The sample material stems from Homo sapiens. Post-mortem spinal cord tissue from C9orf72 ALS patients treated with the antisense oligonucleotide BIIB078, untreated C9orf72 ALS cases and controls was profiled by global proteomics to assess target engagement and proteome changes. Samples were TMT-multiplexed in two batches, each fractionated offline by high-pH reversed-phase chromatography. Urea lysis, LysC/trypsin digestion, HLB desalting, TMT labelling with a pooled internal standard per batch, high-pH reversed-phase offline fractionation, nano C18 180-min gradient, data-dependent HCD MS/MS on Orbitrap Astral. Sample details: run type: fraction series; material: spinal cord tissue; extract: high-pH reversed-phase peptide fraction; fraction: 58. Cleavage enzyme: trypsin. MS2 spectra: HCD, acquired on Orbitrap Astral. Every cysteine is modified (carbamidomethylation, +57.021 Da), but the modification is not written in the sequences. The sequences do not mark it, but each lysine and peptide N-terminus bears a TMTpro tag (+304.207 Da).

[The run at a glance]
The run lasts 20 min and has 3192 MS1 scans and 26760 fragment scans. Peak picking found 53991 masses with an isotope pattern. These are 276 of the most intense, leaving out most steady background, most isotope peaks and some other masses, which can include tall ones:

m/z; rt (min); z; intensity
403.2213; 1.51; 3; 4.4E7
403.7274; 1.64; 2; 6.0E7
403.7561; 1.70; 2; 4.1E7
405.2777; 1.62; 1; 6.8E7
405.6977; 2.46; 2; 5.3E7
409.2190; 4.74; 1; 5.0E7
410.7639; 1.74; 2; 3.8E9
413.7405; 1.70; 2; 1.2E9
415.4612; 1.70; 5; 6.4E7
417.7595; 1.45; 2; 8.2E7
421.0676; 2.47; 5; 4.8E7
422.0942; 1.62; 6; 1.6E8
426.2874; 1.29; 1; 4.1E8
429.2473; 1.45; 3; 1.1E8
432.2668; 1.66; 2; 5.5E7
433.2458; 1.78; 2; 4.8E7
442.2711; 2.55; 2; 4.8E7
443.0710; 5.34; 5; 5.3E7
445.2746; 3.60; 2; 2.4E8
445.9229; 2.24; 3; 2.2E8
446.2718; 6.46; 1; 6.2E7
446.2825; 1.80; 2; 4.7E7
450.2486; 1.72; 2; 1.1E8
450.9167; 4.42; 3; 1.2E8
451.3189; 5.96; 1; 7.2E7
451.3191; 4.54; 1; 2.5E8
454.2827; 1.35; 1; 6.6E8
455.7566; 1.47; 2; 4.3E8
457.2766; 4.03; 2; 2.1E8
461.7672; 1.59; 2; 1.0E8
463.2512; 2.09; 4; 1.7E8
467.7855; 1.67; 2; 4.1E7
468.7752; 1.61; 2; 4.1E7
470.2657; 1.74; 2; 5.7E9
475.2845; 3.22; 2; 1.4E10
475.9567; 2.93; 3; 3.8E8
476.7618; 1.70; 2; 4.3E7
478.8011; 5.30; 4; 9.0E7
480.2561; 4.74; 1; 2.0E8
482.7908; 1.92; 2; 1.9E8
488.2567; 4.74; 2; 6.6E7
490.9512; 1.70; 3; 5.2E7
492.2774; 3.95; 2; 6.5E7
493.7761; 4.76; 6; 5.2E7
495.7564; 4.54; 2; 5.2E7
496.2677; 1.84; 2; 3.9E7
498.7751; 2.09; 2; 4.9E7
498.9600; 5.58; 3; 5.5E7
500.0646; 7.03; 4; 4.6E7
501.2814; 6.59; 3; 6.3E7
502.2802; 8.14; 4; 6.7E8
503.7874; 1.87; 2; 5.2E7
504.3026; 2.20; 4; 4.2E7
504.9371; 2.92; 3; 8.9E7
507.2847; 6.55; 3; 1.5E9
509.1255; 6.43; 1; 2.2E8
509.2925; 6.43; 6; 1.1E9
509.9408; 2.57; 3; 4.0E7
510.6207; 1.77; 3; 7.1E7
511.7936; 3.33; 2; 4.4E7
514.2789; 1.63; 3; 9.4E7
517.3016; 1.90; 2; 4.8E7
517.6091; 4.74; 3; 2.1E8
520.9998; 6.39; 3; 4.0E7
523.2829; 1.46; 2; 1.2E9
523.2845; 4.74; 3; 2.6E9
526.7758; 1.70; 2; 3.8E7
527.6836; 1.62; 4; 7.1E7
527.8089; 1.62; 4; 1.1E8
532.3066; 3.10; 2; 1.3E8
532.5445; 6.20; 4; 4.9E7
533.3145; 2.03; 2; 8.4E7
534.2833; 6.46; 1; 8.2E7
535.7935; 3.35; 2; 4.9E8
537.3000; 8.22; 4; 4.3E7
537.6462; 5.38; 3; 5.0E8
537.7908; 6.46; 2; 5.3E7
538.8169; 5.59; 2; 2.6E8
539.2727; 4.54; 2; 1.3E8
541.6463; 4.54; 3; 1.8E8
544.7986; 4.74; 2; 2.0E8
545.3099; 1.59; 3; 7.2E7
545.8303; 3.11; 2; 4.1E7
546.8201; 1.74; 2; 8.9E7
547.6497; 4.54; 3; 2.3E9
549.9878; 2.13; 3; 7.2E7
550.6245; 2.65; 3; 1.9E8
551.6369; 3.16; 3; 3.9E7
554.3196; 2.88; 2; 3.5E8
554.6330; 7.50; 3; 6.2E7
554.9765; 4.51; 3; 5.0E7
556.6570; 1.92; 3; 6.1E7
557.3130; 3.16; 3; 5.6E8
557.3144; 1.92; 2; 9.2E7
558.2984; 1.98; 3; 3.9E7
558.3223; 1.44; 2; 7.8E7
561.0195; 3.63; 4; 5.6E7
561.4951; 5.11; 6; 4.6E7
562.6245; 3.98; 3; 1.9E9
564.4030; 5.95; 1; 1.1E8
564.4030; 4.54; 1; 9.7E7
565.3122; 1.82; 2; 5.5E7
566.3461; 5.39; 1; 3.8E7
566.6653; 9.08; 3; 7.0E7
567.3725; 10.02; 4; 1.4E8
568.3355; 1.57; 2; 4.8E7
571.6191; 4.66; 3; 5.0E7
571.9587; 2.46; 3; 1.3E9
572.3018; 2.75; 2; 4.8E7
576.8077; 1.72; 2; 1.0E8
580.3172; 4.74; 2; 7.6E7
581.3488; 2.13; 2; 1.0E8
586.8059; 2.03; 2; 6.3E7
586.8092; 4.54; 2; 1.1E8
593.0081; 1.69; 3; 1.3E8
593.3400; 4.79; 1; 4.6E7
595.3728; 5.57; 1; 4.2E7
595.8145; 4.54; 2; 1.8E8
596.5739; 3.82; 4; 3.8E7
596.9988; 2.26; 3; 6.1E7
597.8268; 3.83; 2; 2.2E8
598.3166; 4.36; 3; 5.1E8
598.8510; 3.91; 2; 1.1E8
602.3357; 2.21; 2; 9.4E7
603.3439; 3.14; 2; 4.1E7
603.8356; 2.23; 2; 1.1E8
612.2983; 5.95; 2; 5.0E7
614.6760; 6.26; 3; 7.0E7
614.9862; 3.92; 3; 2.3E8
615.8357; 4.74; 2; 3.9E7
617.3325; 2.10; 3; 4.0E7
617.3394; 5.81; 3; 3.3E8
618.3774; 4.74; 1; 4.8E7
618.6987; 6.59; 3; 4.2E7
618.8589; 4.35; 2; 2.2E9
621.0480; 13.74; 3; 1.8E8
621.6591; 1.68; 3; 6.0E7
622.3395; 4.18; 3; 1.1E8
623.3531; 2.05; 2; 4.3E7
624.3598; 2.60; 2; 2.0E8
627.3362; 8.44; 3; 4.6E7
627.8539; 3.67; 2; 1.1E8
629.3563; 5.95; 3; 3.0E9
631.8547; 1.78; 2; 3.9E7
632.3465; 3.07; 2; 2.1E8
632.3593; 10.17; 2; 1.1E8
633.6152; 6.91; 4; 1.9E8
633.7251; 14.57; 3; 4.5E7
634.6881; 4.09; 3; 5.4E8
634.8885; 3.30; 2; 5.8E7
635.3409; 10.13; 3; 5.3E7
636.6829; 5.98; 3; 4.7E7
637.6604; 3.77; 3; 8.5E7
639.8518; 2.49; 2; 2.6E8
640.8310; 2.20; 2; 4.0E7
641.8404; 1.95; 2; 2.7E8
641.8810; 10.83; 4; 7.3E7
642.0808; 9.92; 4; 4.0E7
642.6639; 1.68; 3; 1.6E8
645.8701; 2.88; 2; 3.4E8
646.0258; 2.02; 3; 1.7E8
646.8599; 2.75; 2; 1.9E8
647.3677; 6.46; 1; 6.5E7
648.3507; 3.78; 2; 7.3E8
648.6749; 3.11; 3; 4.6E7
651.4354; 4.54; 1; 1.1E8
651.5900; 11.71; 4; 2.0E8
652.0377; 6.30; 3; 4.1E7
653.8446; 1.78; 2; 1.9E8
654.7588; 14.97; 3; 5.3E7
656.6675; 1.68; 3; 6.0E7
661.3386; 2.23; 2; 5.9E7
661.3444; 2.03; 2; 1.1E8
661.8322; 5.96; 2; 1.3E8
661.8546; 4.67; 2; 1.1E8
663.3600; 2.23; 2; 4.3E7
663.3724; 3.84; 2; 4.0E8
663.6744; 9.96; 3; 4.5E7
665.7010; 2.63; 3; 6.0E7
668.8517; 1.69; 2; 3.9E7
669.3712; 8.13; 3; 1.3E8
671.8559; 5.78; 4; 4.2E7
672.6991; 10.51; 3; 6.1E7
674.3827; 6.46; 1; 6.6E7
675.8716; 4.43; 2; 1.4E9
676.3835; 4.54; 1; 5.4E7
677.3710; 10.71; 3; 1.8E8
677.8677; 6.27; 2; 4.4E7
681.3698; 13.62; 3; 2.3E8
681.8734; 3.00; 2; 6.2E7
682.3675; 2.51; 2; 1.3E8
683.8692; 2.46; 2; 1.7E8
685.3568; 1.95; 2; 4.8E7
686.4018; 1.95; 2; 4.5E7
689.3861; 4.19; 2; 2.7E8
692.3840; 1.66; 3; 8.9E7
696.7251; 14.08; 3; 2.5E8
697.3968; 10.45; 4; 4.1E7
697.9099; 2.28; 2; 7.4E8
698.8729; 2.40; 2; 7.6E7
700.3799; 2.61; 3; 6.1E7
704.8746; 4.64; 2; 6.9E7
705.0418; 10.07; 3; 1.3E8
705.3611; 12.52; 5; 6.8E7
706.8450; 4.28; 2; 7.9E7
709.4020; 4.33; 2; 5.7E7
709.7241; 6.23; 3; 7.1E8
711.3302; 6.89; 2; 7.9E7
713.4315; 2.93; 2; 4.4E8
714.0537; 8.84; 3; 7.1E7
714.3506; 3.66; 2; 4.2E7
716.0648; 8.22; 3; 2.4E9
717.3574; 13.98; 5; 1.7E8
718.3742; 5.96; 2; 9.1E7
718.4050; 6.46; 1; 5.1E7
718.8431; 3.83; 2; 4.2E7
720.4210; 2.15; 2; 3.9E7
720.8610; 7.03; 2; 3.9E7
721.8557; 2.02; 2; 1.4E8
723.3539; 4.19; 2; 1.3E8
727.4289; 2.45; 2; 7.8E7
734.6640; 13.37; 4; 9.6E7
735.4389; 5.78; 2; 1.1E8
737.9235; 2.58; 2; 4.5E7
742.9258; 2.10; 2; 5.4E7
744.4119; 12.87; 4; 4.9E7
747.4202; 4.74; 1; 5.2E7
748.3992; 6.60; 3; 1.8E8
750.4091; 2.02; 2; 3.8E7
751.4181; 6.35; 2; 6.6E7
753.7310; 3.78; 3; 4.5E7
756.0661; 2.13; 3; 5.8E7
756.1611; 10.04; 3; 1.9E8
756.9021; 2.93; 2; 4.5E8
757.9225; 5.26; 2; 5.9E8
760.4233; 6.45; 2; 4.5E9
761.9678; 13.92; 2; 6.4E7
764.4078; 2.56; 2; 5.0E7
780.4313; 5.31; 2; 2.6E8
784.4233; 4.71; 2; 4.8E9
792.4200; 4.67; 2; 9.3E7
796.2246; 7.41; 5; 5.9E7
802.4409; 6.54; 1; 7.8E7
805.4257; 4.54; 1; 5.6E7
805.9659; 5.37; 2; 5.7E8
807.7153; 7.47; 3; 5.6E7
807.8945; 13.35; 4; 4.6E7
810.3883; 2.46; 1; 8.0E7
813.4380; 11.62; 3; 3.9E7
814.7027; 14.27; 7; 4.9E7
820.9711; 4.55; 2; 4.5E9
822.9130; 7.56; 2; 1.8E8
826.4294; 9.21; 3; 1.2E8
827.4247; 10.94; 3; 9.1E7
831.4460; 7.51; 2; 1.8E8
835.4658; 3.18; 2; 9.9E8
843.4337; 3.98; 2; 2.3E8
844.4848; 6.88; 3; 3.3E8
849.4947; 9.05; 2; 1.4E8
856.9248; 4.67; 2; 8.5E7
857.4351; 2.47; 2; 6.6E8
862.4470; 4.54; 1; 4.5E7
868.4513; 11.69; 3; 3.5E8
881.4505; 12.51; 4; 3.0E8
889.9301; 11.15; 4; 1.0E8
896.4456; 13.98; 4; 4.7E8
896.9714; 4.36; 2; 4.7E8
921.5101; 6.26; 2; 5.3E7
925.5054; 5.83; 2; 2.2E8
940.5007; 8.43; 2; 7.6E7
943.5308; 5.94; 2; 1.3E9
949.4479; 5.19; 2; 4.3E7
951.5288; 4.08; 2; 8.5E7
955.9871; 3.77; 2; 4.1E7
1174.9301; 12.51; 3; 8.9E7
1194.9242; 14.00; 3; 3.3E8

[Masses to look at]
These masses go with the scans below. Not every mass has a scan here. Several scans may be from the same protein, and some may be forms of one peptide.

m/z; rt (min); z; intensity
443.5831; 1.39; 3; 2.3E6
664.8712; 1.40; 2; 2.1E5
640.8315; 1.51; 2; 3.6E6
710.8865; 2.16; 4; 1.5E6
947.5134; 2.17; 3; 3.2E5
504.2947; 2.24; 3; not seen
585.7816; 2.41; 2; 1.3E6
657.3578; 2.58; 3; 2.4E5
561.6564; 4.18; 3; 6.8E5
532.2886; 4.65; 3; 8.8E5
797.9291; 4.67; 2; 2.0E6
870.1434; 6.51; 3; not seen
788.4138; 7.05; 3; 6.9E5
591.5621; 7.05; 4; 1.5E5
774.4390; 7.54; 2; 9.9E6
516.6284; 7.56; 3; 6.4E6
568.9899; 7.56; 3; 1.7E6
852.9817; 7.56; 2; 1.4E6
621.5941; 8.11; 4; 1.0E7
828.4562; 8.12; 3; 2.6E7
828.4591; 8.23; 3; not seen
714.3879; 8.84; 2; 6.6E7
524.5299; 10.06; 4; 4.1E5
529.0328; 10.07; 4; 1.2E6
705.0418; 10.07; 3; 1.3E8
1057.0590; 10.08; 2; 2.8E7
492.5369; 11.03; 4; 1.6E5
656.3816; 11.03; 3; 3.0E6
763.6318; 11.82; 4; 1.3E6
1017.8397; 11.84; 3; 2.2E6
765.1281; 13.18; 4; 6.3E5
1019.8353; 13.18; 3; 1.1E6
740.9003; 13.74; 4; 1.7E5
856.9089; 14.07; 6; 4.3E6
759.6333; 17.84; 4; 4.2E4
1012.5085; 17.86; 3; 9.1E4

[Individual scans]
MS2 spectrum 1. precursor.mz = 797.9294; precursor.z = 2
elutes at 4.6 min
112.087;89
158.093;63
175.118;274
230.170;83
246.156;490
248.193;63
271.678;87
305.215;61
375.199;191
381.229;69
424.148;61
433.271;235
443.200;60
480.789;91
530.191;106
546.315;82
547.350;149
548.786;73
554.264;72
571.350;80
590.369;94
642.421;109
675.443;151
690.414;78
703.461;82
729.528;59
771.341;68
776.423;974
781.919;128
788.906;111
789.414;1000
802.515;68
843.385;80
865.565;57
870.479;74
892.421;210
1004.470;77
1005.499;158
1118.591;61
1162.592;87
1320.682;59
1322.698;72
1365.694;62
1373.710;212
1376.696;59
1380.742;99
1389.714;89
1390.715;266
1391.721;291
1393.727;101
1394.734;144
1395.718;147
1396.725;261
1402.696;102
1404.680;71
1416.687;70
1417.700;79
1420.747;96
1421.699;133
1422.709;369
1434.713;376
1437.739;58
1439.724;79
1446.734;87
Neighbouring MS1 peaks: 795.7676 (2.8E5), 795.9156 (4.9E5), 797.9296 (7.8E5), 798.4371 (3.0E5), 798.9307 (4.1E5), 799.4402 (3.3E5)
Matched peaks:
* 789.414 = prec-NH3++
* 246.156 = y2+
* 175.118 = y1+
* 433.271 = b1+
* 892.421 = y8+
* 375.199 = y3+
* 1005.499 = y9+
* 675.443 = a3+
* 1420.747 = b10+
* 590.369 = b2+
* 480.789 = b6++
* 112.087 = R-NH3 immonium
* 1162.592 = y10+
* 546.315 = b7++
* 802.515 = b4+
* 158.093 = y1-NH3+
* 305.215 = cleaved tag
Shortlist:
1. QR[Deamidated]LVASMEEAR (fairly confident)

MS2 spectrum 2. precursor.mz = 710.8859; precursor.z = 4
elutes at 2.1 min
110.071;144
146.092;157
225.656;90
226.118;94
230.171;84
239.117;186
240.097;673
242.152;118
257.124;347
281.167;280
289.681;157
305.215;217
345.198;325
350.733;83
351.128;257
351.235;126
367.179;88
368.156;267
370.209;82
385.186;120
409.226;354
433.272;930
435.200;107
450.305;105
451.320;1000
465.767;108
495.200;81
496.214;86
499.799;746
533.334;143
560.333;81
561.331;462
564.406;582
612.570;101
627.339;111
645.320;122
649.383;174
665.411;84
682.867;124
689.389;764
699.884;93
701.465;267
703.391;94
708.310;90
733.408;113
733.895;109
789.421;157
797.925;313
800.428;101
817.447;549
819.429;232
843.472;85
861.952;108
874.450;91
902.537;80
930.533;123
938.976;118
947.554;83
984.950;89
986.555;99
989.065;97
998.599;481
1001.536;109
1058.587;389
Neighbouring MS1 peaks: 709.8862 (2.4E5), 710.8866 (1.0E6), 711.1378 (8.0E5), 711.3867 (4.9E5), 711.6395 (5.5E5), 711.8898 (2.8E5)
Matched peaks:
* 451.320 = y1+
* 433.272 = b1+
* 689.389 = b3+
* 499.799 = y6++
* 564.406 = y2+
* 817.447 = b4+
* 998.599 = y6+
* 561.331 = b2+
* 1058.587 = b6+
* 257.124 = int. QQ
* 701.465 = y3+
* 819.429 = y11-NH3++
* 305.215 = cleaved tag
* 110.071 = H immonium
* 533.334 = a2+
* 351.235 = y3++
* 930.533 = b5+
* 242.152 = int. QL
* 435.200 = int. PEAH
* 800.428 = b4-NH3+
* 699.884 = y9++
* 370.209 = int. QQL
* 902.537 = a5+
Shortlist:
1. QQQQLQQQQQ[Deamidated]RDPEAHIK (tentative)
2. QQQQLQQQQ[Deamidated]QRDPEAHIK (doubtful)
3. QQQQLQQQ[Deamidated]QQRDPEAHIK (doubtful)
4. QQQQLQQ[Deamidated]QQQRDPEAHIK (doubtful)

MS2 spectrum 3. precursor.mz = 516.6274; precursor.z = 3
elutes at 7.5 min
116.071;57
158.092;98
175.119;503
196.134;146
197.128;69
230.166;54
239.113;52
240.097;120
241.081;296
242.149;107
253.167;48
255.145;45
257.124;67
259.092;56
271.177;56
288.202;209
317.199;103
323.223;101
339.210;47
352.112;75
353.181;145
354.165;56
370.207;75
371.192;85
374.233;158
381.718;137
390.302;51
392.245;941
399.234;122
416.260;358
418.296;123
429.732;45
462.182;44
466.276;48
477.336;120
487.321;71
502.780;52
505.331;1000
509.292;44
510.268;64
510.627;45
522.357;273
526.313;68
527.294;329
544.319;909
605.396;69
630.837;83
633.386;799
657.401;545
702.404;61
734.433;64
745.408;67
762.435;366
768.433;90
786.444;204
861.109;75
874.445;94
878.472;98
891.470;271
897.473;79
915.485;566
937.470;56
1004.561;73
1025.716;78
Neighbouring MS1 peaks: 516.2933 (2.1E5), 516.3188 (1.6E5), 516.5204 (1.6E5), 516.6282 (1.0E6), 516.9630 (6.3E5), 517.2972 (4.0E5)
Matched peaks:
* 505.331 = b2+
* 392.245 = b1+
* 544.319 = y4+
* 633.386 = b3+
* 915.485 = y7+
* 657.401 = y5+
* 175.119 = y1+
* 762.435 = b4+
* 416.260 = y3+
* 527.294 = y4-NH3+
* 241.081 = int. EE-H2O
* 891.470 = b5+
* 288.202 = y2+
* 786.444 = y6+
* 353.181 = int. IQE-H2O
* 399.234 = y3-NH3+
* 477.336 = a2+
* 242.149 = int. IQ
* 158.092 = y1-NH3+
* 874.445 = b5-NH3+
* 768.433 = y6-H2O+
* 371.192 = int. IQE
* 897.473 = y7-H2O+
* 370.207 = int. LQQ
* 1004.561 = b6+
* 487.321 = b2-H2O+
* 605.396 = a3+
* 257.124 = int. QQ
* 745.408 = b4-NH3+
* 734.433 = a4+
* 271.177 = y2-NH3+
* 259.092 = int. EE
* 510.627 = prec-H2O+++
Shortlist:
1. SIQEELQQLR (confident)

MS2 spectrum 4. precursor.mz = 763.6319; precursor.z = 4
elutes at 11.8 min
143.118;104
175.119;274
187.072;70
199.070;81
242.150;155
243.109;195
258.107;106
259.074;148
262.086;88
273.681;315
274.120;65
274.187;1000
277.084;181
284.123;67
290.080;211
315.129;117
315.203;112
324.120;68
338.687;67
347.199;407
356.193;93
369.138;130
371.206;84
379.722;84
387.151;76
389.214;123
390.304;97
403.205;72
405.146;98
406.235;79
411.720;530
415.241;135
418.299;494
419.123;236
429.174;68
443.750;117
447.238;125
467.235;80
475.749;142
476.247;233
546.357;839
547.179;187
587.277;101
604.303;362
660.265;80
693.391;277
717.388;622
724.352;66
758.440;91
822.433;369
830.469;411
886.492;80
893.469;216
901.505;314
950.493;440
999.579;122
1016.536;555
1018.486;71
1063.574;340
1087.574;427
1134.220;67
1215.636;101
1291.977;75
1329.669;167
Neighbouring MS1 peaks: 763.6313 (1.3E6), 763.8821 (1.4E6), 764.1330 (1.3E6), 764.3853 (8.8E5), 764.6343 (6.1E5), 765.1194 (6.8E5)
Matched peaks:
* 274.187 = y2+
* 546.357 = b2+
* 717.388 = y6+
* 1016.536 = y9+
* 418.299 = b1+
* 950.493 = b6+
* 1087.574 = y10+
* 830.469 = y7+
* 822.433 = b4+
* 604.303 = y5+
* 1063.574 = b7+
* 901.505 = y8+
* 693.391 = b3+
* 175.119 = y1+
* 419.123 = int. CEE
* 476.247 = y4+
* 893.469 = b5+
* 290.080 = int. CE
* 243.109 = int. NQ
* 547.179 = int. CEEQ
* 277.084 = int. M[Oxidation]E
* 1329.669 = y12+
* 242.150 = int. QL
* 259.074 = int. M[Oxidation]E-H2O
* 369.138 = int. EEQ-H2O
* 389.214 = y3+
* 999.579 = b7-CH4SO+
* 315.129 = int. QAD
* 258.107 = int. EQ
* 587.277 = y5-NH3+
* 1215.636 = y11+
* 405.146 = int. QM[Oxidation]E
* 390.304 = a1+
* 356.193 = int. QLN
* 758.440 = b4-CH4SO+
* 262.086 = int. CE-CO
* 371.206 = y3-H2O+
* 886.492 = b6-CH4SO+
* 387.151 = int. EEQ
* 187.072 = int. AD
* 429.174 = int. NQAD
* 274.120 = int. LC
Shortlist:
1. LQM[Oxidation]EAGLCEEQLNQADALLQSDVR (confident)

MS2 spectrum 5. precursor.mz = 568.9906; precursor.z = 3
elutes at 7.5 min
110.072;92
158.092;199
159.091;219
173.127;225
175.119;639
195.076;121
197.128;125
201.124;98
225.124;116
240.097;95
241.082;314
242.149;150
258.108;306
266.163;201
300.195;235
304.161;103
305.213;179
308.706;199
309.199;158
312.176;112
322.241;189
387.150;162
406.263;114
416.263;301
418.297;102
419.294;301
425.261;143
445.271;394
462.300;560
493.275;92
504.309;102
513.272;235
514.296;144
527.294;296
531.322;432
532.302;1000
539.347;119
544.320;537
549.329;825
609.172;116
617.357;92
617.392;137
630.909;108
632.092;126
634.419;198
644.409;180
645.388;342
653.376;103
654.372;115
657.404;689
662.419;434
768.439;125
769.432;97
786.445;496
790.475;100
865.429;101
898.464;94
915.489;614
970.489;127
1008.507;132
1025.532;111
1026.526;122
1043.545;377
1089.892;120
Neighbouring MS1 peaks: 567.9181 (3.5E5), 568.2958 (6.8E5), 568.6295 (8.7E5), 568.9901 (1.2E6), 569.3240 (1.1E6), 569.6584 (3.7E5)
Compared with scan 3, this peptide measures about 157.09 Da heavier. The peaks in common include that scan's y1+, y3+, y4+, y5+, y6+ and y7+. Shifted by that mass: scan 3's b1+ to 549.329 (b2+ here), b2+ to 662.419 (b3+ here), b3+ to 790.475 (b4+ here).
Matched peaks:
* 532.302 = b2-NH3+
* 549.329 = b2+
* 657.404 = y5+
* 175.119 = y1+
* 915.489 = y7+
* 462.300 = b1+
* 544.320 = y4+
* 786.445 = y6+
* 662.419 = b3+
* 531.322 = b2-H2O+
* 1043.545 = y8+
* 645.388 = b3-NH3+
* 258.108 = int. QE
* 416.263 = y3+
* 527.294 = y4-NH3+
* 513.272 = y8-H2O++
* 173.127 = int. SI-CO
* 266.163 = b2-H2O++
* 158.092 = y1-NH3+
* 634.419 = a3+
* 644.409 = b3-H2O+
* 305.213 = cleaved tag
* 387.150 = int. QEE
* 242.149 = int. IQ
* 768.439 = y6-H2O+
* 1026.526 = y8-NH3+
* 1025.532 = y8-H2O+
* 790.475 = b4+
* 201.124 = int. SI
* 240.097 = int. QE-H2O
* 898.464 = y7-NH3+
Shortlist:
1. R[Deamidated]SIQEELQQLR (fairly confident)

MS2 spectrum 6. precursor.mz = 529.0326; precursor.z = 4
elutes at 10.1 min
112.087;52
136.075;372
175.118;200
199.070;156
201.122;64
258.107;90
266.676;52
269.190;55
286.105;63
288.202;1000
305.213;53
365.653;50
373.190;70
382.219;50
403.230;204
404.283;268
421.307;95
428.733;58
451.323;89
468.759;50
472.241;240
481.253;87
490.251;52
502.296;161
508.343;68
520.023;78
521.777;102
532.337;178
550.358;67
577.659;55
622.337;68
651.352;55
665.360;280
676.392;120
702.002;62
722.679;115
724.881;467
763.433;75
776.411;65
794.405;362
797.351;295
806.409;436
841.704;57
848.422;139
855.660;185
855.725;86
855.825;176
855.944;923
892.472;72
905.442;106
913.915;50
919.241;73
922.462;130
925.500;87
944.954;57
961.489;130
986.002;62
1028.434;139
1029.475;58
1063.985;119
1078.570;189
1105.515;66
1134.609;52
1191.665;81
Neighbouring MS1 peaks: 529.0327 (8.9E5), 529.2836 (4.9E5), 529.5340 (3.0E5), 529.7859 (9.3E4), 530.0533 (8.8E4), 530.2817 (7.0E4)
Matched peaks:
* 288.202 = y2+
* 136.075 = Y immonium
* 794.405 = y6+
* 665.360 = y5+
* 404.283 = b1+
* 403.230 = y3+
* 175.118 = y1+
* 1078.570 = b8+
* 532.337 = b2+
* 502.296 = y4+
* 922.462 = y7+
* 961.489 = b7-H2O+
* 676.392 = b4+
* 905.442 = y7-NH3+
* 258.107 = int. QE
* 1191.665 = b9+
* 763.433 = b5+
* 892.472 = b6+
* 305.213 = cleaved tag
* 112.087 = R-NH3 immonium
* 1134.609 = y9+
Shortlist:
1. VQSGSESVIQEYVDLR (confident)

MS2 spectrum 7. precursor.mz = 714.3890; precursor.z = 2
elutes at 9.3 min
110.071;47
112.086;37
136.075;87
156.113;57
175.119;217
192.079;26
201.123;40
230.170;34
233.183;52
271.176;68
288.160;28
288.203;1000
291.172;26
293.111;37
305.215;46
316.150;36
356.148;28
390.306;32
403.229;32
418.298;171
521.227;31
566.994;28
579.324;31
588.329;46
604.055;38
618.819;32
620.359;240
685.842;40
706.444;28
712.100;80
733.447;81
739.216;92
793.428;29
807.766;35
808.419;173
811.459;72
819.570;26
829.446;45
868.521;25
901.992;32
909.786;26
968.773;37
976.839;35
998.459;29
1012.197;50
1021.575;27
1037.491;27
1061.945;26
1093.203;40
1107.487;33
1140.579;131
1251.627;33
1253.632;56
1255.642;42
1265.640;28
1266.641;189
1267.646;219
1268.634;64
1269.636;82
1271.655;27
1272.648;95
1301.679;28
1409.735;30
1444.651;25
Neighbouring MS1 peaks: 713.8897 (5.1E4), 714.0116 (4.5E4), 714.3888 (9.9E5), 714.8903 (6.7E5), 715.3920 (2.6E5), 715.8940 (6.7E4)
Matched peaks:
* 288.203 = y2+
* 620.359 = b3+
* 175.119 = y1+
* 808.419 = y6+
* 418.298 = b1+
* 1140.579 = b7+
* 136.075 = Y immonium
* 733.447 = b4+
* 271.176 = y2-NH3+
* 305.215 = cleaved tag
* 112.086 = R-NH3 immonium
* 293.111 = int. YE
* 316.150 = int. SDL
* 403.229 = y3+
* 390.306 = a1+
* 521.227 = int. DLYE
Shortlist:
1. ISDLYEDLR (confident)

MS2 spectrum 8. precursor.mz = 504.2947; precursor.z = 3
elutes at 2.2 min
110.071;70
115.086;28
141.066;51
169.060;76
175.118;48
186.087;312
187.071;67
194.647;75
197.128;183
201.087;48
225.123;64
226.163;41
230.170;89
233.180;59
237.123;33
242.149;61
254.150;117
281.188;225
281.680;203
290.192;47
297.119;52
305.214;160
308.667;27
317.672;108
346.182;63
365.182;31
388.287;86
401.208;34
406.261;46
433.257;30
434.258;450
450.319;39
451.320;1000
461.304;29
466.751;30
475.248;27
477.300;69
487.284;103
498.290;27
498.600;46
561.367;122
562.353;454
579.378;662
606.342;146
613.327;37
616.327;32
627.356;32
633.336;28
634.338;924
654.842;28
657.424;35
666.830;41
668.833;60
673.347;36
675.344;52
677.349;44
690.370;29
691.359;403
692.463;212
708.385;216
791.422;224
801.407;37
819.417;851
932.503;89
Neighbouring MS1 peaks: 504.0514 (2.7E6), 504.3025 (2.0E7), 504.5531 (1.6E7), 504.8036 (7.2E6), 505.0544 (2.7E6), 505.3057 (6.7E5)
Matched peaks:
* 451.320 = y1+
* 634.338 = b3+
* 819.417 = b5+
* 579.378 = y2+
* 562.353 = y2-NH3+
* 434.258 = b1+
* 691.359 = b4+
* 186.087 = int. GQ
* 791.422 = a5+
* 692.463 = y3+
* 281.680 = y2-NH3++
* 305.214 = cleaved tag
* 606.342 = a3+
* 561.367 = y2-H2O+
* 487.284 = b2-H2O+
* 932.503 = b6+
* 169.060 = int. EG-H2O
* 477.300 = a2+
* 187.071 = int. EG
* 242.149 = int. QL
* 201.087 = int. AE
* 290.192 = y2++
* 406.261 = a1+
* 226.163 = y1++
* 801.407 = b5-H2O+
* 673.347 = b4-H2O+
* 616.327 = b3-H2O+
* 498.290 = prec-H2O+++
Shortlist:
1. EAEGQLQK (confident)

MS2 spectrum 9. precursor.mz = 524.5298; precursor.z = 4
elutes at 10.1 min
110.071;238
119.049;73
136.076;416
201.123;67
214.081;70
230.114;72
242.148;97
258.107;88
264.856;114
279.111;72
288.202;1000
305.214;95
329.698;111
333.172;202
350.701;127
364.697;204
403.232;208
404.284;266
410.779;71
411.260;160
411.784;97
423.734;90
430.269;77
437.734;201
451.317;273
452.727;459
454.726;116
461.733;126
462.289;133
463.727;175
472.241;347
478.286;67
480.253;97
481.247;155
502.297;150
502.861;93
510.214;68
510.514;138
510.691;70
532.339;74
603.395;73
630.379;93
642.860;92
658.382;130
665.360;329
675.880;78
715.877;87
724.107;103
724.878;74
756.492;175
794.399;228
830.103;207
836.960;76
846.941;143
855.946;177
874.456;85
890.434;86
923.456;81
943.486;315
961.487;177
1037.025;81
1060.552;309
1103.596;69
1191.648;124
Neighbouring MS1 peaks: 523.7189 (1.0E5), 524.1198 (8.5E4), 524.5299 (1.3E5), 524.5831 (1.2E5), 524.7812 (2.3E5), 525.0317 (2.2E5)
Compared with scan 6, this peptide measures about 18.01 Da lighter. Recurring here: that scan's b1+, b2+, y2+, y3+, y4+, y5+ and y6+. Moved by the same mass: that scan's b4+ to 658.382, b6+ to 874.456, b8+ to 1060.552.
Matched peaks:
* 288.202 = y2+
* 452.727 = y7-H2O++
* 136.076 = Y immonium
* 665.360 = y5+
* 943.486 = b7-H2O+
* 1060.552 = b8+
* 404.284 = b1+
* 794.399 = y6+
* 403.232 = y3+
* 961.487 = b7+
* 502.297 = y4+
* 658.382 = b4+
* 461.733 = y7++
* 242.148 = int. IQ
* 305.214 = cleaved tag
* 258.107 = int. QE
* 874.456 = b6+
* 532.339 = b2+
* 230.114 = int. QE-CO
* 214.081 = int. S[Dehydrated]GS
Shortlist:
1. VQS[Dehydrated]GSESVIQEYVDLR (tentative)
2. VQSGS[Dehydrated]ESVIQEYVDLR (doubtful)
3. VQSGSE[Dehydrated]SVIQEYVDLR (doubtful)
4. VQSGSES[Dehydrated]VIQEYVDLR (doubtful)
The fragments leave the site open.

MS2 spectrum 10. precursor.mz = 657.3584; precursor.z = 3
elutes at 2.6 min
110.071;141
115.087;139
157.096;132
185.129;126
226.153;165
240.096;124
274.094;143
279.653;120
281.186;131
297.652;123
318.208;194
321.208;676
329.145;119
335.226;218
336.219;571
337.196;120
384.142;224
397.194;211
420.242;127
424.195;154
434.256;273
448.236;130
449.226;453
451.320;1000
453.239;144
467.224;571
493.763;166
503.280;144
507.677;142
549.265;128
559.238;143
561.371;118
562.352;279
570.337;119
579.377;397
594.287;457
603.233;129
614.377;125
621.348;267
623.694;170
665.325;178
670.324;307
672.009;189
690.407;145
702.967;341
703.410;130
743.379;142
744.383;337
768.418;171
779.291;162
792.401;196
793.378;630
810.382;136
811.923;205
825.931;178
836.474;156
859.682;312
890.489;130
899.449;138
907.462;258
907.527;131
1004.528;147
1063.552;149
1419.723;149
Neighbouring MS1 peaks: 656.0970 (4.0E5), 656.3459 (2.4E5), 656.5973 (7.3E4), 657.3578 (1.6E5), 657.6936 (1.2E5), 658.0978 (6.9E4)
Matched peaks:
* 451.320 = y1+
* 467.224 = b5-NH3++
* 594.287 = b2+
* 579.377 = y2+
* 562.352 = y2-NH3+
* 434.256 = b1+
* 665.325 = b3+
* 836.474 = y4+
* 1063.552 = b6+
* 690.407 = y3-NH3+
* 890.489 = y5-NH3+
* 329.145 = int. AEQ
* 561.371 = y2-H2O+
Shortlist:
1. ECAQ[Deamidated]RIAEQQK (tentative)
2. ECAQRIAEQQK via the M+1 peak (doubtful)
3. ECAQRIAEQ[Deamidated]QK (doubtful)
Deamidation and a 13C precursor both add about 1 Da.

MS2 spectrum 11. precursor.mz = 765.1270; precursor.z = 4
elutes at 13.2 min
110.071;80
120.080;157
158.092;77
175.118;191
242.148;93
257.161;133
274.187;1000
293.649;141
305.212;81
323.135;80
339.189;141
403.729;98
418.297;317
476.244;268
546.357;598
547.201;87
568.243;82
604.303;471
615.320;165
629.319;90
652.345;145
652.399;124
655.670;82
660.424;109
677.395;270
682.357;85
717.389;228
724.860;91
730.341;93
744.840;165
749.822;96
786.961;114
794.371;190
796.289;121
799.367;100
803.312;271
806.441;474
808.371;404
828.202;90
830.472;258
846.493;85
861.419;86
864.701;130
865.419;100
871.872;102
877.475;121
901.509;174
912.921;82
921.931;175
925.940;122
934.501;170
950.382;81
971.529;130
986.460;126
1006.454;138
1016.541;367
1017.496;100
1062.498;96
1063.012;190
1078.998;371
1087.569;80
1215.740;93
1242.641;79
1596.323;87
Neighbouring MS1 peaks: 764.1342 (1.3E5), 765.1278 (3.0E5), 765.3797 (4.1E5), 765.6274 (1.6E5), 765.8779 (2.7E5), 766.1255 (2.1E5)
Relative to scan 4, the neutral mass is about 5.98 Da heavier. Recurring here: that scan's y2+, y4+, y5+, y6+, y7+, y8+, y9+ and y10+.
Matched peaks:
* 274.187 = y2+
* 546.357 = b2+
* 806.441 = b4+
* 604.303 = y5+
* 1016.541 = y9+
* 418.297 = b1+
* 677.395 = b3+
* 476.244 = y4+
* 830.472 = y7+
* 717.389 = y6+
* 175.118 = y1+
* 901.509 = y8+
* 934.501 = b6+
* 293.649 = y5-H2O++
* 257.161 = y2-NH3+
* 925.940 = y16++
* 877.475 = b5+
* 1062.498 = y18++
* 242.148 = int. QL
* 861.419 = y15++
* 305.212 = cleaved tag
* 1087.569 = y10+
* 158.092 = y1-NH3+
Shortlist:
1. LQMEAGLCEEQLNQADALLQSDVR with a sodium ion in place of a proton (+21.982 Da) (unlocalised) (fairly confident)

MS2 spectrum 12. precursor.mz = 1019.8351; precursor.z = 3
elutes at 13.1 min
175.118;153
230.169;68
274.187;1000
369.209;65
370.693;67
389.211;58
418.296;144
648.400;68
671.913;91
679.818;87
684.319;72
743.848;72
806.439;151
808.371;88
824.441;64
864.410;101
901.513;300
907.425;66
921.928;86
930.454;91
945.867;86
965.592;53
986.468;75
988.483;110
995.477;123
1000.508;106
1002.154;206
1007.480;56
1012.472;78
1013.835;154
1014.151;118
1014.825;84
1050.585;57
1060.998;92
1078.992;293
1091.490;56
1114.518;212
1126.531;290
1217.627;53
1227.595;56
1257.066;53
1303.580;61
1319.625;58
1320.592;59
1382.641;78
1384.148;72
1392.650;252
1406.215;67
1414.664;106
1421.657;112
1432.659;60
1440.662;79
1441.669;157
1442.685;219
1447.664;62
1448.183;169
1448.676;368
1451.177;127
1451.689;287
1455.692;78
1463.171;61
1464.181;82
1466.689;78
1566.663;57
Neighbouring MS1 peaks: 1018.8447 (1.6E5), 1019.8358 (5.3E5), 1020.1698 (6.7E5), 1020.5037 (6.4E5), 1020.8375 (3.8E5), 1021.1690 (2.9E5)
Matched peaks:
* 274.187 = y2+
* 901.513 = y8+
* 1126.531 = y20++
* 1013.835 = prec-H2O+++
* 175.118 = y1+
* 806.439 = b4+
* 418.296 = b1+
* 1014.151 = prec-NH3+++
* 1320.592 = y23++
* 389.211 = y3+
Shortlist:
1. LQMEAGLCEEQLNQADALLQSDVR with a sodium ion in place of a proton (+21.982 Da) (unlocalised) (tentative)

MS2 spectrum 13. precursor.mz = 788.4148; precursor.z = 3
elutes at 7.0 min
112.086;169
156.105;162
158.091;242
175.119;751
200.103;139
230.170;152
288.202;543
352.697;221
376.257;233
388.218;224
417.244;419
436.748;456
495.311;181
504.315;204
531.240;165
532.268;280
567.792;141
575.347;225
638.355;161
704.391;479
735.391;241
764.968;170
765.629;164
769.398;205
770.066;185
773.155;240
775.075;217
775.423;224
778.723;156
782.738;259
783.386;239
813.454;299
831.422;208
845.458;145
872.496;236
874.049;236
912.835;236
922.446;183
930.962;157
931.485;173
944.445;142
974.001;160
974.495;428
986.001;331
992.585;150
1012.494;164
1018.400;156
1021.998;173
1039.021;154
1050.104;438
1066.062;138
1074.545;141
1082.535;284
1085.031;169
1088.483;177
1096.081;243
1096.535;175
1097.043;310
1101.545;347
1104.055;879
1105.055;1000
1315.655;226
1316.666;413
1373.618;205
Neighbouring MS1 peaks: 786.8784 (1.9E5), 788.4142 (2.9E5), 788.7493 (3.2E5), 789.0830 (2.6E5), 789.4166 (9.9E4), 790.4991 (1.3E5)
Matched peaks:
* 175.119 = y1+
* 288.202 = y2+
* 704.391 = b4+
* 436.748 = y7++
* 417.244 = y3+
* 986.001 = y17-NH3++
* 532.268 = y4+
* 782.738 = prec-NH3+++
* 158.091 = y1-NH3+
* 872.496 = y7+
* 376.257 = b1+
* 1315.655 = y11-NH3+
* 575.347 = b3+
* 775.423 = b5+
* 504.315 = b2+
* 112.086 = R-NH3 immonium
* 974.001 = b15++
* 567.792 = y9++
Shortlist:
1. AQAEAQQPTFDALRDELR (confident)

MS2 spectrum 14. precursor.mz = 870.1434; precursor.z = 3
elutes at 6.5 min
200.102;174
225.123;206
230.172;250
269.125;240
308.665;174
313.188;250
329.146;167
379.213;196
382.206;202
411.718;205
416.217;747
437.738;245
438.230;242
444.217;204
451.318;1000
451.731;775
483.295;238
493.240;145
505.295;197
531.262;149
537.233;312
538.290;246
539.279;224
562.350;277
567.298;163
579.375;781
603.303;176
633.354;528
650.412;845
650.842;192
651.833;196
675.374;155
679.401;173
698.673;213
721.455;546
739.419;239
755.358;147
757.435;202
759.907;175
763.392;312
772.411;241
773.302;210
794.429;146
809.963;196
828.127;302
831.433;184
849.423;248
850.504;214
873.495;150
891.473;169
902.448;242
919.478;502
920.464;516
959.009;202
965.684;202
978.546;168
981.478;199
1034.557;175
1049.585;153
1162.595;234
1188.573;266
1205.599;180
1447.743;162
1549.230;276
Matched peaks:
* 451.318 = y1+
* 650.412 = y3+
* 579.375 = y2+
* 721.455 = y4+
* 633.354 = b3+
* 920.464 = b6+
* 562.350 = y2-NH3+
* 1188.573 = b8-NH3+
* 849.423 = b5+
* 902.448 = b6-H2O+
* 444.217 = int. ESAR
* 505.295 = b2+
* 650.842 = b9-H2O++
* 1205.599 = b8+
* 603.303 = b8++
* 978.546 = y6+
* 329.146 = int. AQE
* 1049.585 = y7+
Shortlist:
1. AEQESARQ[Deamidated]LQLAQEAAQK (fairly confident)

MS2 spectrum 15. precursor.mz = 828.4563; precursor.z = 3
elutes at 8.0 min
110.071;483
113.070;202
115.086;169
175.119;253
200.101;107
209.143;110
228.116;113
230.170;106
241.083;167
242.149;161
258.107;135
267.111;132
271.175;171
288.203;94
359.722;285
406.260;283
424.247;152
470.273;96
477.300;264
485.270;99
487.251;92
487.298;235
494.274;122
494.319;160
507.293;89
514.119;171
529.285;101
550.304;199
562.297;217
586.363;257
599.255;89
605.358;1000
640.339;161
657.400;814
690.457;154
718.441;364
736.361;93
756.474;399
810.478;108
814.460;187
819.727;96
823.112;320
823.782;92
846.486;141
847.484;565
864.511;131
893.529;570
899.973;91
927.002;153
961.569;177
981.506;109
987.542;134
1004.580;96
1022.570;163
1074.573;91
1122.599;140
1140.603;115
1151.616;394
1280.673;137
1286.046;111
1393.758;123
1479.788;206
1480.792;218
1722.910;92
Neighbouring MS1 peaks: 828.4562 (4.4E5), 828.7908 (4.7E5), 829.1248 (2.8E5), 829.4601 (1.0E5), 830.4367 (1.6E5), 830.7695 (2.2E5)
Matched peaks:
* 605.358 = b3+
* 657.400 = y6+
* 893.529 = y8+
* 847.484 = b5+
* 110.071 = H immonium
* 756.474 = y7+
* 1151.616 = y10+
* 718.441 = b4+
* 406.260 = b1+
* 477.300 = b2+
* 586.363 = y5+
* 175.119 = y1+
* 487.298 = y4+
* 1480.792 = y13+ M+1
* 1479.788 = y13+
* 271.175 = y2-NH3+
* 1022.570 = y9+
* 242.149 = int. QL
* 640.339 = y11++
* 258.107 = int. QE
* 987.542 = b6-NH3+
* 267.111 = int. EH
* 494.274 = b6-NH3++
* 200.101 = int. AQ
* 470.273 = y4-NH3+
* 1004.580 = b6+
* 288.203 = y2+
* 487.251 = int. LER[Deamidated]S
* 1074.573 = b7-NH3+
Shortlist:
1. TAQLER[Deamidated]SLQEEHVAVAQLR (confident)

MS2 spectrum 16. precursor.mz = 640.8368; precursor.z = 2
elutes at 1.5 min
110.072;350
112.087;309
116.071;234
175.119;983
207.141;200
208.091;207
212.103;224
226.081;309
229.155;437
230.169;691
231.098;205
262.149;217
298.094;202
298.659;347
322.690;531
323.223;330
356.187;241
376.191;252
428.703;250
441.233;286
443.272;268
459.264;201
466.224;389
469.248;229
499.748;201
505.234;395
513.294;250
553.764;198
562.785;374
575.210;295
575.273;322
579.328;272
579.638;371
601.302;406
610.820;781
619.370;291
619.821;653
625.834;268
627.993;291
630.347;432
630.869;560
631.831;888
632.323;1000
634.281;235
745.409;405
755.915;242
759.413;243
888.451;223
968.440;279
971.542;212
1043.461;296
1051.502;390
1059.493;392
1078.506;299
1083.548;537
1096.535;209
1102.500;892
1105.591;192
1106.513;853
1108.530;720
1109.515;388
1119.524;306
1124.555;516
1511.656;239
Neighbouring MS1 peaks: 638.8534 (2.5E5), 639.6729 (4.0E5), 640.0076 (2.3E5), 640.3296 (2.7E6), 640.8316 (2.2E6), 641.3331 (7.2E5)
Matched peaks:
* 632.323 = prec-NH3++
* 175.119 = y1+
* 631.831 = prec-H2O++
* 505.234 = y4+
* 112.087 = R-NH3 immonium
* 376.191 = y3+
* 759.413 = b3-NH3+
* 634.281 = y5+
* 888.451 = b4-NH3+
* 262.149 = y2+
Shortlist:
1. WREENSR (confident)

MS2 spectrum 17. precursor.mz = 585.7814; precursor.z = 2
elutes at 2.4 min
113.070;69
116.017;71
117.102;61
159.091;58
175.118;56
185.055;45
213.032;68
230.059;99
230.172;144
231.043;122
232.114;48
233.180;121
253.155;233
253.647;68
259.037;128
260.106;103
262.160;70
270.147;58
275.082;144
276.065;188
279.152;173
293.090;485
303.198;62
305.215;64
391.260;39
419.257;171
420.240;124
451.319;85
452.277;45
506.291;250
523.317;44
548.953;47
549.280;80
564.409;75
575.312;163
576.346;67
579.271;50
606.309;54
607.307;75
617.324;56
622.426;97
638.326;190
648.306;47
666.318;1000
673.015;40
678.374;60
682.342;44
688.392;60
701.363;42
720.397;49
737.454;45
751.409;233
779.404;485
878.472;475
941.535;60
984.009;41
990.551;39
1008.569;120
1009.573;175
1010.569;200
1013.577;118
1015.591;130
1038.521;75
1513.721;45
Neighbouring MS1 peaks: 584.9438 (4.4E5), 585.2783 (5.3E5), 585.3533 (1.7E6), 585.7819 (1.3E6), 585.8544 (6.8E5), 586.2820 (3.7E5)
Matched peaks:
* 666.318 = b3+
* 779.404 = b4+
* 293.090 = y2+
* 878.472 = b5+
* 506.291 = b2+
* 751.409 = a4+
* 638.326 = a3+
* 276.065 = y2-NH3+
* 419.257 = b1+
* 275.082 = y2-H2O+
* 260.106 = int. VC
* 1038.521 = b6+
* 305.215 = cleaved tag
* 232.114 = int. VC-CO
* 648.306 = b3-H2O+
* 391.260 = a1+
Shortlist:
1. NSCIVCN (confident)

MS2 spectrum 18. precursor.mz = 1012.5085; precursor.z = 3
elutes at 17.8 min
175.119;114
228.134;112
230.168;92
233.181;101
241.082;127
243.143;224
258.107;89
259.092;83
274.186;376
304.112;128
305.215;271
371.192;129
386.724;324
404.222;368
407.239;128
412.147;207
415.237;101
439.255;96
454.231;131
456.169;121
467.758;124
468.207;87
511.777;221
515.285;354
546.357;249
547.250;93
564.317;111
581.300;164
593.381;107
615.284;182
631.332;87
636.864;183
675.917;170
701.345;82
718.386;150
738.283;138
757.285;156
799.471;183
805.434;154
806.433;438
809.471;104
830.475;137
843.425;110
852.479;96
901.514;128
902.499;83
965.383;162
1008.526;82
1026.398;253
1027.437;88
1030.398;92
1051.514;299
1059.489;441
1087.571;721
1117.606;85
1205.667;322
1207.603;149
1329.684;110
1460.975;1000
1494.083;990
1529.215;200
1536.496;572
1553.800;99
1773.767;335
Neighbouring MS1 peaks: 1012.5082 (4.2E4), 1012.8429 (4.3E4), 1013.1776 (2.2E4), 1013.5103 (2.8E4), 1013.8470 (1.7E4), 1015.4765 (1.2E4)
Relative to scan 4, the neutral mass is about 15.99 Da lighter. Recurring here: that scan's b2+, y1+, y2+, y7+, y8+, y10+ and y12+. Moved by the same mass: that scan's b4+ to 806.433.
Matched peaks:
* 1087.571 = y10+
* 806.433 = b4+
* 274.186 = y2+
* 1051.514 = y18++
* 305.215 = cleaved tag
* 546.357 = b2+
* 1207.603 = b8+
* 830.475 = y7+
* 371.192 = int. EQL
* 901.514 = y8+
* 175.119 = y1+
* 1329.684 = y12+
* 1553.800 = y14-NH3+
* 258.107 = int. EAG
Shortlist:
1. LQMEAGLCEEQLNQADALLQSDVR (fairly confident)

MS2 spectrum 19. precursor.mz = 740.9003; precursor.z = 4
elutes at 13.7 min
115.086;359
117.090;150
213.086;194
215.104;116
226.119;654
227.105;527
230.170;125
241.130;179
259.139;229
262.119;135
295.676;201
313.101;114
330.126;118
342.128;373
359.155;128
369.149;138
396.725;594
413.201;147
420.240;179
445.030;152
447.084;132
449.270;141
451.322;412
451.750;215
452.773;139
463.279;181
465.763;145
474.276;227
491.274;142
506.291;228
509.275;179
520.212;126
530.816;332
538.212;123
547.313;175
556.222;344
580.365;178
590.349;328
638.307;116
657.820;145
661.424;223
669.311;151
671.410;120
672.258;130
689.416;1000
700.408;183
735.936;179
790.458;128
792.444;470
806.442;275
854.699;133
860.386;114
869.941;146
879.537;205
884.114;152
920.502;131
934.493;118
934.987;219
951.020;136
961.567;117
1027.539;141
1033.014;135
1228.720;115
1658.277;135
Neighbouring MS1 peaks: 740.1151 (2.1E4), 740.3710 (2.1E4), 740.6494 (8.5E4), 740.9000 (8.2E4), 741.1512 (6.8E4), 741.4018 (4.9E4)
Matched peaks:
* 689.416 = b4+
* 396.725 = y4++
* 792.444 = y4+
* 451.322 = y1+
* 342.128 = int. DPE
* 556.222 = int. PEDVD
* 590.349 = b3+
* 806.442 = b12-NH3++
* 661.424 = a4+
* 451.750 = y5-H2O++
* 420.240 = b1+
* 509.275 = y6++
* 580.365 = y2+
* 920.502 = y5+
* 790.458 = b5+
* 671.410 = b4-H2O+
Shortlist:
1. DLGVTRLLDPEDVDVPQPDEK via the M+2 peak (tentative)
2. DLGVTRLLDPEDVDVPQ[Deamidated]PDEK via the M+1 peak (tentative)
Deamidation and a 13C precursor both add about 1 Da.

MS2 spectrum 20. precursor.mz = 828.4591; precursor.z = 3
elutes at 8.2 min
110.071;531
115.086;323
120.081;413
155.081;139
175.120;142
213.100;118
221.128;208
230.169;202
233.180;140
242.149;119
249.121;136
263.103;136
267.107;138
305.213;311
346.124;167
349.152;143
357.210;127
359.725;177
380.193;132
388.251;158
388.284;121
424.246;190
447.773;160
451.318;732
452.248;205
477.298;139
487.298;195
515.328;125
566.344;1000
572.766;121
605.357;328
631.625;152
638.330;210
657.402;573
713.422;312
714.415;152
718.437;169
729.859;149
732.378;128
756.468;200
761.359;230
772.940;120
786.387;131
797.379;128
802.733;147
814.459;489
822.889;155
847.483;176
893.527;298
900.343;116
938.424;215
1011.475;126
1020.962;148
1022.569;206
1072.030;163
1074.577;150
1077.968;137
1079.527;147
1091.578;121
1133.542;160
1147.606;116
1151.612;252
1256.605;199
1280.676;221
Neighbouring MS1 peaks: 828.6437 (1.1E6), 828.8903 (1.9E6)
Matched peaks:
* 657.402 = y6+
* 110.071 = H immonium
* 605.357 = b3+
* 305.213 = cleaved tag
* 893.527 = y8+
* 1151.612 = y10+
* 1022.569 = y9+
* 756.468 = y7+
* 487.298 = y4+
* 847.483 = b5+
* 718.437 = b4+
* 175.120 = y1+
* 477.298 = b2+
* 242.149 = int. AVA
Shortlist:
1. TAQLERSLQEEHVAVAQLR via the M+1 peak (leaning)
2. TAQLERSLQ[Deamidated]EEHVAVAQLR (doubtful)
Deamidation and a 13C precursor both add about 1 Da.

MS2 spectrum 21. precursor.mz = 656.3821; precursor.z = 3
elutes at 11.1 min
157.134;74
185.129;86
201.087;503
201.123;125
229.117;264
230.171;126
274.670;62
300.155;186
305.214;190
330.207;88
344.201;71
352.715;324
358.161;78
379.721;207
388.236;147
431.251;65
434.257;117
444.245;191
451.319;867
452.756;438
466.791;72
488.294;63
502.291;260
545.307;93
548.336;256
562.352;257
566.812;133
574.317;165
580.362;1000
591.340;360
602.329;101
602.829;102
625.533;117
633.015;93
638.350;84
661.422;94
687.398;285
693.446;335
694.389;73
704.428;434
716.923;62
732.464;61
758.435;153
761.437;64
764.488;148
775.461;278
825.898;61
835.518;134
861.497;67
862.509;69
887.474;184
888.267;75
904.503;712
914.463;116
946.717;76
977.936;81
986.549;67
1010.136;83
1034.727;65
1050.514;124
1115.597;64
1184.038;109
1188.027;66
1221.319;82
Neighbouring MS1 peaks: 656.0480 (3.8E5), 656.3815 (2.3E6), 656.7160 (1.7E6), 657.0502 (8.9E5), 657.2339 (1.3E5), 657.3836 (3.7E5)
Matched peaks:
* 580.362 = y2+
* 451.319 = y1+
* 904.503 = b5+
* 201.087 = int. AE
* 452.756 = b5++
* 704.428 = b3+
* 591.340 = b2+
* 693.446 = y3+
* 352.715 = b3++
* 687.398 = b3-NH3+
* 775.461 = b4+
* 229.117 = int. EV
* 502.291 = b6++
* 562.352 = y2-H2O+
* 379.721 = b4-NH3++
* 444.245 = b5-NH3++
* 305.214 = cleaved tag
* 300.155 = int. AEV
* 887.474 = b5-NH3+
* 574.317 = b2-NH3+
* 758.435 = b4-NH3+
* 764.488 = y4+
* 388.236 = b4++
* 835.518 = y5+
* 566.812 = b7++
* 201.123 = int. EV-CO
* 434.257 = b1+
* 602.829 = b8++ M+1
* 602.329 = b8++
* 185.129 = int. LA
* 358.161 = int. EVE
* 157.134 = int. LA-CO
* 694.389 = b10++
* 344.201 = b3-NH3++
* 986.549 = b6-NH3+
* 1115.597 = b7-NH3+
Shortlist:
1. ER[Deamidated]LAEVEAALEK (fairly confident)

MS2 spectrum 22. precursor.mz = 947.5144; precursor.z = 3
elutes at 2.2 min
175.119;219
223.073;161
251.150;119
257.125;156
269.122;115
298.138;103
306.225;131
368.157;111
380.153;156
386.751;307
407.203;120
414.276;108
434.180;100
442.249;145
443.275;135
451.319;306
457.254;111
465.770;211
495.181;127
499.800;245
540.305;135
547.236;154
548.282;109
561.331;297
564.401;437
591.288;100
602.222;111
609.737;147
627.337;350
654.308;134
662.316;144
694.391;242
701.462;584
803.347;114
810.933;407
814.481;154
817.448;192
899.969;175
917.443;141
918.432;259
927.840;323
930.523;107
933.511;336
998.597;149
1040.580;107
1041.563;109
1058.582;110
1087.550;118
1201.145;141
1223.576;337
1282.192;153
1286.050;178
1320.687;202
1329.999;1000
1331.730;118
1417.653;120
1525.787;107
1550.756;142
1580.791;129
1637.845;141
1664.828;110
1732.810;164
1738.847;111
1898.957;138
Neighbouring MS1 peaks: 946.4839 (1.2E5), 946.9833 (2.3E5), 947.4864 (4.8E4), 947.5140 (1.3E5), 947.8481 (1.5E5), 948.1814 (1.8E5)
Matched peaks:
* 701.462 = y3+
* 564.401 = y2+
* 386.751 = y4++
* 451.319 = y1+
* 561.331 = b2+
* 499.800 = y6++
* 817.448 = b4+
* 998.597 = y6+
* 1637.845 = y11-NH3+
* 1058.582 = b6+
* 548.282 = int. PEAHI
* 1041.563 = b6-NH3+
* 930.523 = b5+
* 1040.580 = b6-H2O+
* 298.138 = int. PEA
Shortlist:
1. QQQQLQQQQ[Deamidated]QRDPEAHIK (doubtful)
2. QQQQLQQQQQ[Deamidated]RDPEAHIK (doubtful)
3. QQQQLQQQ[Deamidated]QQRDPEAHIK (doubtful)
4. QQQQLQQ[Deamidated]QQQRDPEAHIK (doubtful)

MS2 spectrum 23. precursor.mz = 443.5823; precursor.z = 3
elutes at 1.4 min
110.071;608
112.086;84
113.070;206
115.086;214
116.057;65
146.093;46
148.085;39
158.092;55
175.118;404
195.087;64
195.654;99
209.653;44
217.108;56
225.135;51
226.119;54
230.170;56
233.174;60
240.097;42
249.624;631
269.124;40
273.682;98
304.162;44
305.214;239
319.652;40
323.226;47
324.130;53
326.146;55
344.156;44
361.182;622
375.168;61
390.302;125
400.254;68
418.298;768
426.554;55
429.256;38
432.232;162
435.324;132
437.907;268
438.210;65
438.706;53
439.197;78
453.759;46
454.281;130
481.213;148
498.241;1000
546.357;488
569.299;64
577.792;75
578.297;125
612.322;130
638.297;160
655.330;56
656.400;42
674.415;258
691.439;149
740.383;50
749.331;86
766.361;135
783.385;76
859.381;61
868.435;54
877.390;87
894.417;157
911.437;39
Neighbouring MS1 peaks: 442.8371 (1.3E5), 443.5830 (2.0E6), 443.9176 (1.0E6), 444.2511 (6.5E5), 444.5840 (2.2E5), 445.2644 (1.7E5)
Matched peaks:
* 498.241 = y4+
* 418.298 = b1+
* 249.624 = y4++
* 361.182 = y3+
* 110.071 = H immonium
* 546.357 = b2+
* 175.118 = y1+
* 437.907 = prec-NH3+++
* 674.415 = b3+
* 305.214 = cleaved tag
* 638.297 = y5-NH3+
* 894.417 = y7-NH3+
* 481.213 = y4-NH3+
* 766.361 = y6-NH3+
* 390.302 = a1+
* 112.086 = R-NH3 immonium
* 783.385 = y6+
* 195.087 = int. HG
* 569.299 = b7-NH3++
* 655.330 = y5+
* 158.092 = y1-NH3+
* 324.130 = int. HGE
* 304.162 = y2+
* 344.156 = y3-NH3+
* 656.400 = b3-H2O+
* 319.652 = y5-NH3++
* 911.437 = y7+
Shortlist:
1. LQQR[Deamidated]HGER (fairly confident)

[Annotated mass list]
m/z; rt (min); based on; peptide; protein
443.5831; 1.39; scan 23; LQQR[Deamidated]HGER; PLEC
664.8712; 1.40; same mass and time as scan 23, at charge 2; LQQR[Deamidated]HGER; PLEC
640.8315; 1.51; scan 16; WREENSR; EMC2
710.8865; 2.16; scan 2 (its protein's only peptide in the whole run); QQQQLQQQQQ[Deamidated]RDPEAHIK (uncertain); MINK1 (rests on one peptide)
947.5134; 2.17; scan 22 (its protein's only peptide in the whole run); QQQQLQQQQ[Deamidated]QRDPEAHIK (uncertain); MINK1 (rests on one peptide)
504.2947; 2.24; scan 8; EAEGQLQK; PLEC
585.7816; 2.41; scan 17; NSCIVCN; AHCYL1 (or a close relative)
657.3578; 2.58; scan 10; ECAQ[Deamidated]RIAEQQK (uncertain); PLEC
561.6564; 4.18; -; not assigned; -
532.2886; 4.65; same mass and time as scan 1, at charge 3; QR[Deamidated]LVASMEEAR; PLEC
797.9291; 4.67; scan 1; QR[Deamidated]LVASMEEAR; PLEC
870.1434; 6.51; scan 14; AEQESARQ[Deamidated]LQLAQEAAQK; PLEC
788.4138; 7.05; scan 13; AQAEAQQPTFDALRDELR; PLEC
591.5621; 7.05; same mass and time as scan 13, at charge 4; AQAEAQQPTFDALRDELR; PLEC
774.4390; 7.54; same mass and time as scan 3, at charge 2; SIQEELQQLR; PLEC
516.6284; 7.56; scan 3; SIQEELQQLR; PLEC
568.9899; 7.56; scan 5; R[Deamidated]SIQEELQQLR; PLEC
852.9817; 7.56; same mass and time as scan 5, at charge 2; R[Deamidated]SIQEELQQLR; PLEC
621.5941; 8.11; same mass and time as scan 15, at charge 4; TAQLER[Deamidated]SLQEEHVAVAQLR; PLEC
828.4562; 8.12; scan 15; TAQLER[Deamidated]SLQEEHVAVAQLR; PLEC
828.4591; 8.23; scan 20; TAQLERSLQEEHVAVAQLR via the M+1 peak (uncertain); PLEC
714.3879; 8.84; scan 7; ISDLYEDLR; PLEC
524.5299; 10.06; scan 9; VQS[Dehydrated]GSESVIQEYVDLR (site uncertain); PLEC
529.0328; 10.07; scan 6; VQSGSESVIQEYVDLR; PLEC
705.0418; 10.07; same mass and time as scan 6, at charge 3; VQSGSESVIQEYVDLR; PLEC
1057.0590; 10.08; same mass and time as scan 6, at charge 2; VQSGSESVIQEYVDLR; PLEC
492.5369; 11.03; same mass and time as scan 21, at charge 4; ER[Deamidated]LAEVEAALEK; PLEC
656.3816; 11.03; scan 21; ER[Deamidated]LAEVEAALEK; PLEC
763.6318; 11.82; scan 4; LQM[Oxidation]EAGLCEEQLNQADALLQSDVR; PLEC
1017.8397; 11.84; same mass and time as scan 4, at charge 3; LQM[Oxidation]EAGLCEEQLNQADALLQSDVR; PLEC
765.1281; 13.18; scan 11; LQMEAGLCEEQLNQADALLQSDVR plus a sodium ion in place of a proton (+21.982 Da), site not determined; PLEC
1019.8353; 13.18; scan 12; LQMEAGLCEEQLNQADALLQSDVR and a sodium ion in place of a proton (+21.982 Da), position not fixed by the fragments (only a guess); PLEC, if the peptide is right
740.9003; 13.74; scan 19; DLGVTRLLDPEDVDVPQPDEK via the M+2 peak (uncertain); PLEC
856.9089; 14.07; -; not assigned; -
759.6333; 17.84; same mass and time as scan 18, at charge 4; LQMEAGLCEEQLNQADALLQSDVR; PLEC
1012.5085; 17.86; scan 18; LQMEAGLCEEQLNQADALLQSDVR; PLEC

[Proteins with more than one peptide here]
- Scans 1, 3, 4, 5, 6, 7, 8, 9, 10, 11, 13, 14, 15, 18, 19, 20, 21 and 23: 14 peptides of Plectin (PLEC, Q15149). These scans cover residues 200-208, 366-386, 538-561, 870-877, 1155-1165, 1274-1291, 1300-1307, 1442-1457, 1497-1508, 1553-1563, 1726-1744, 2165-2182 and 2683-2693 of its 4684 residues. Scan 12 may belong here too.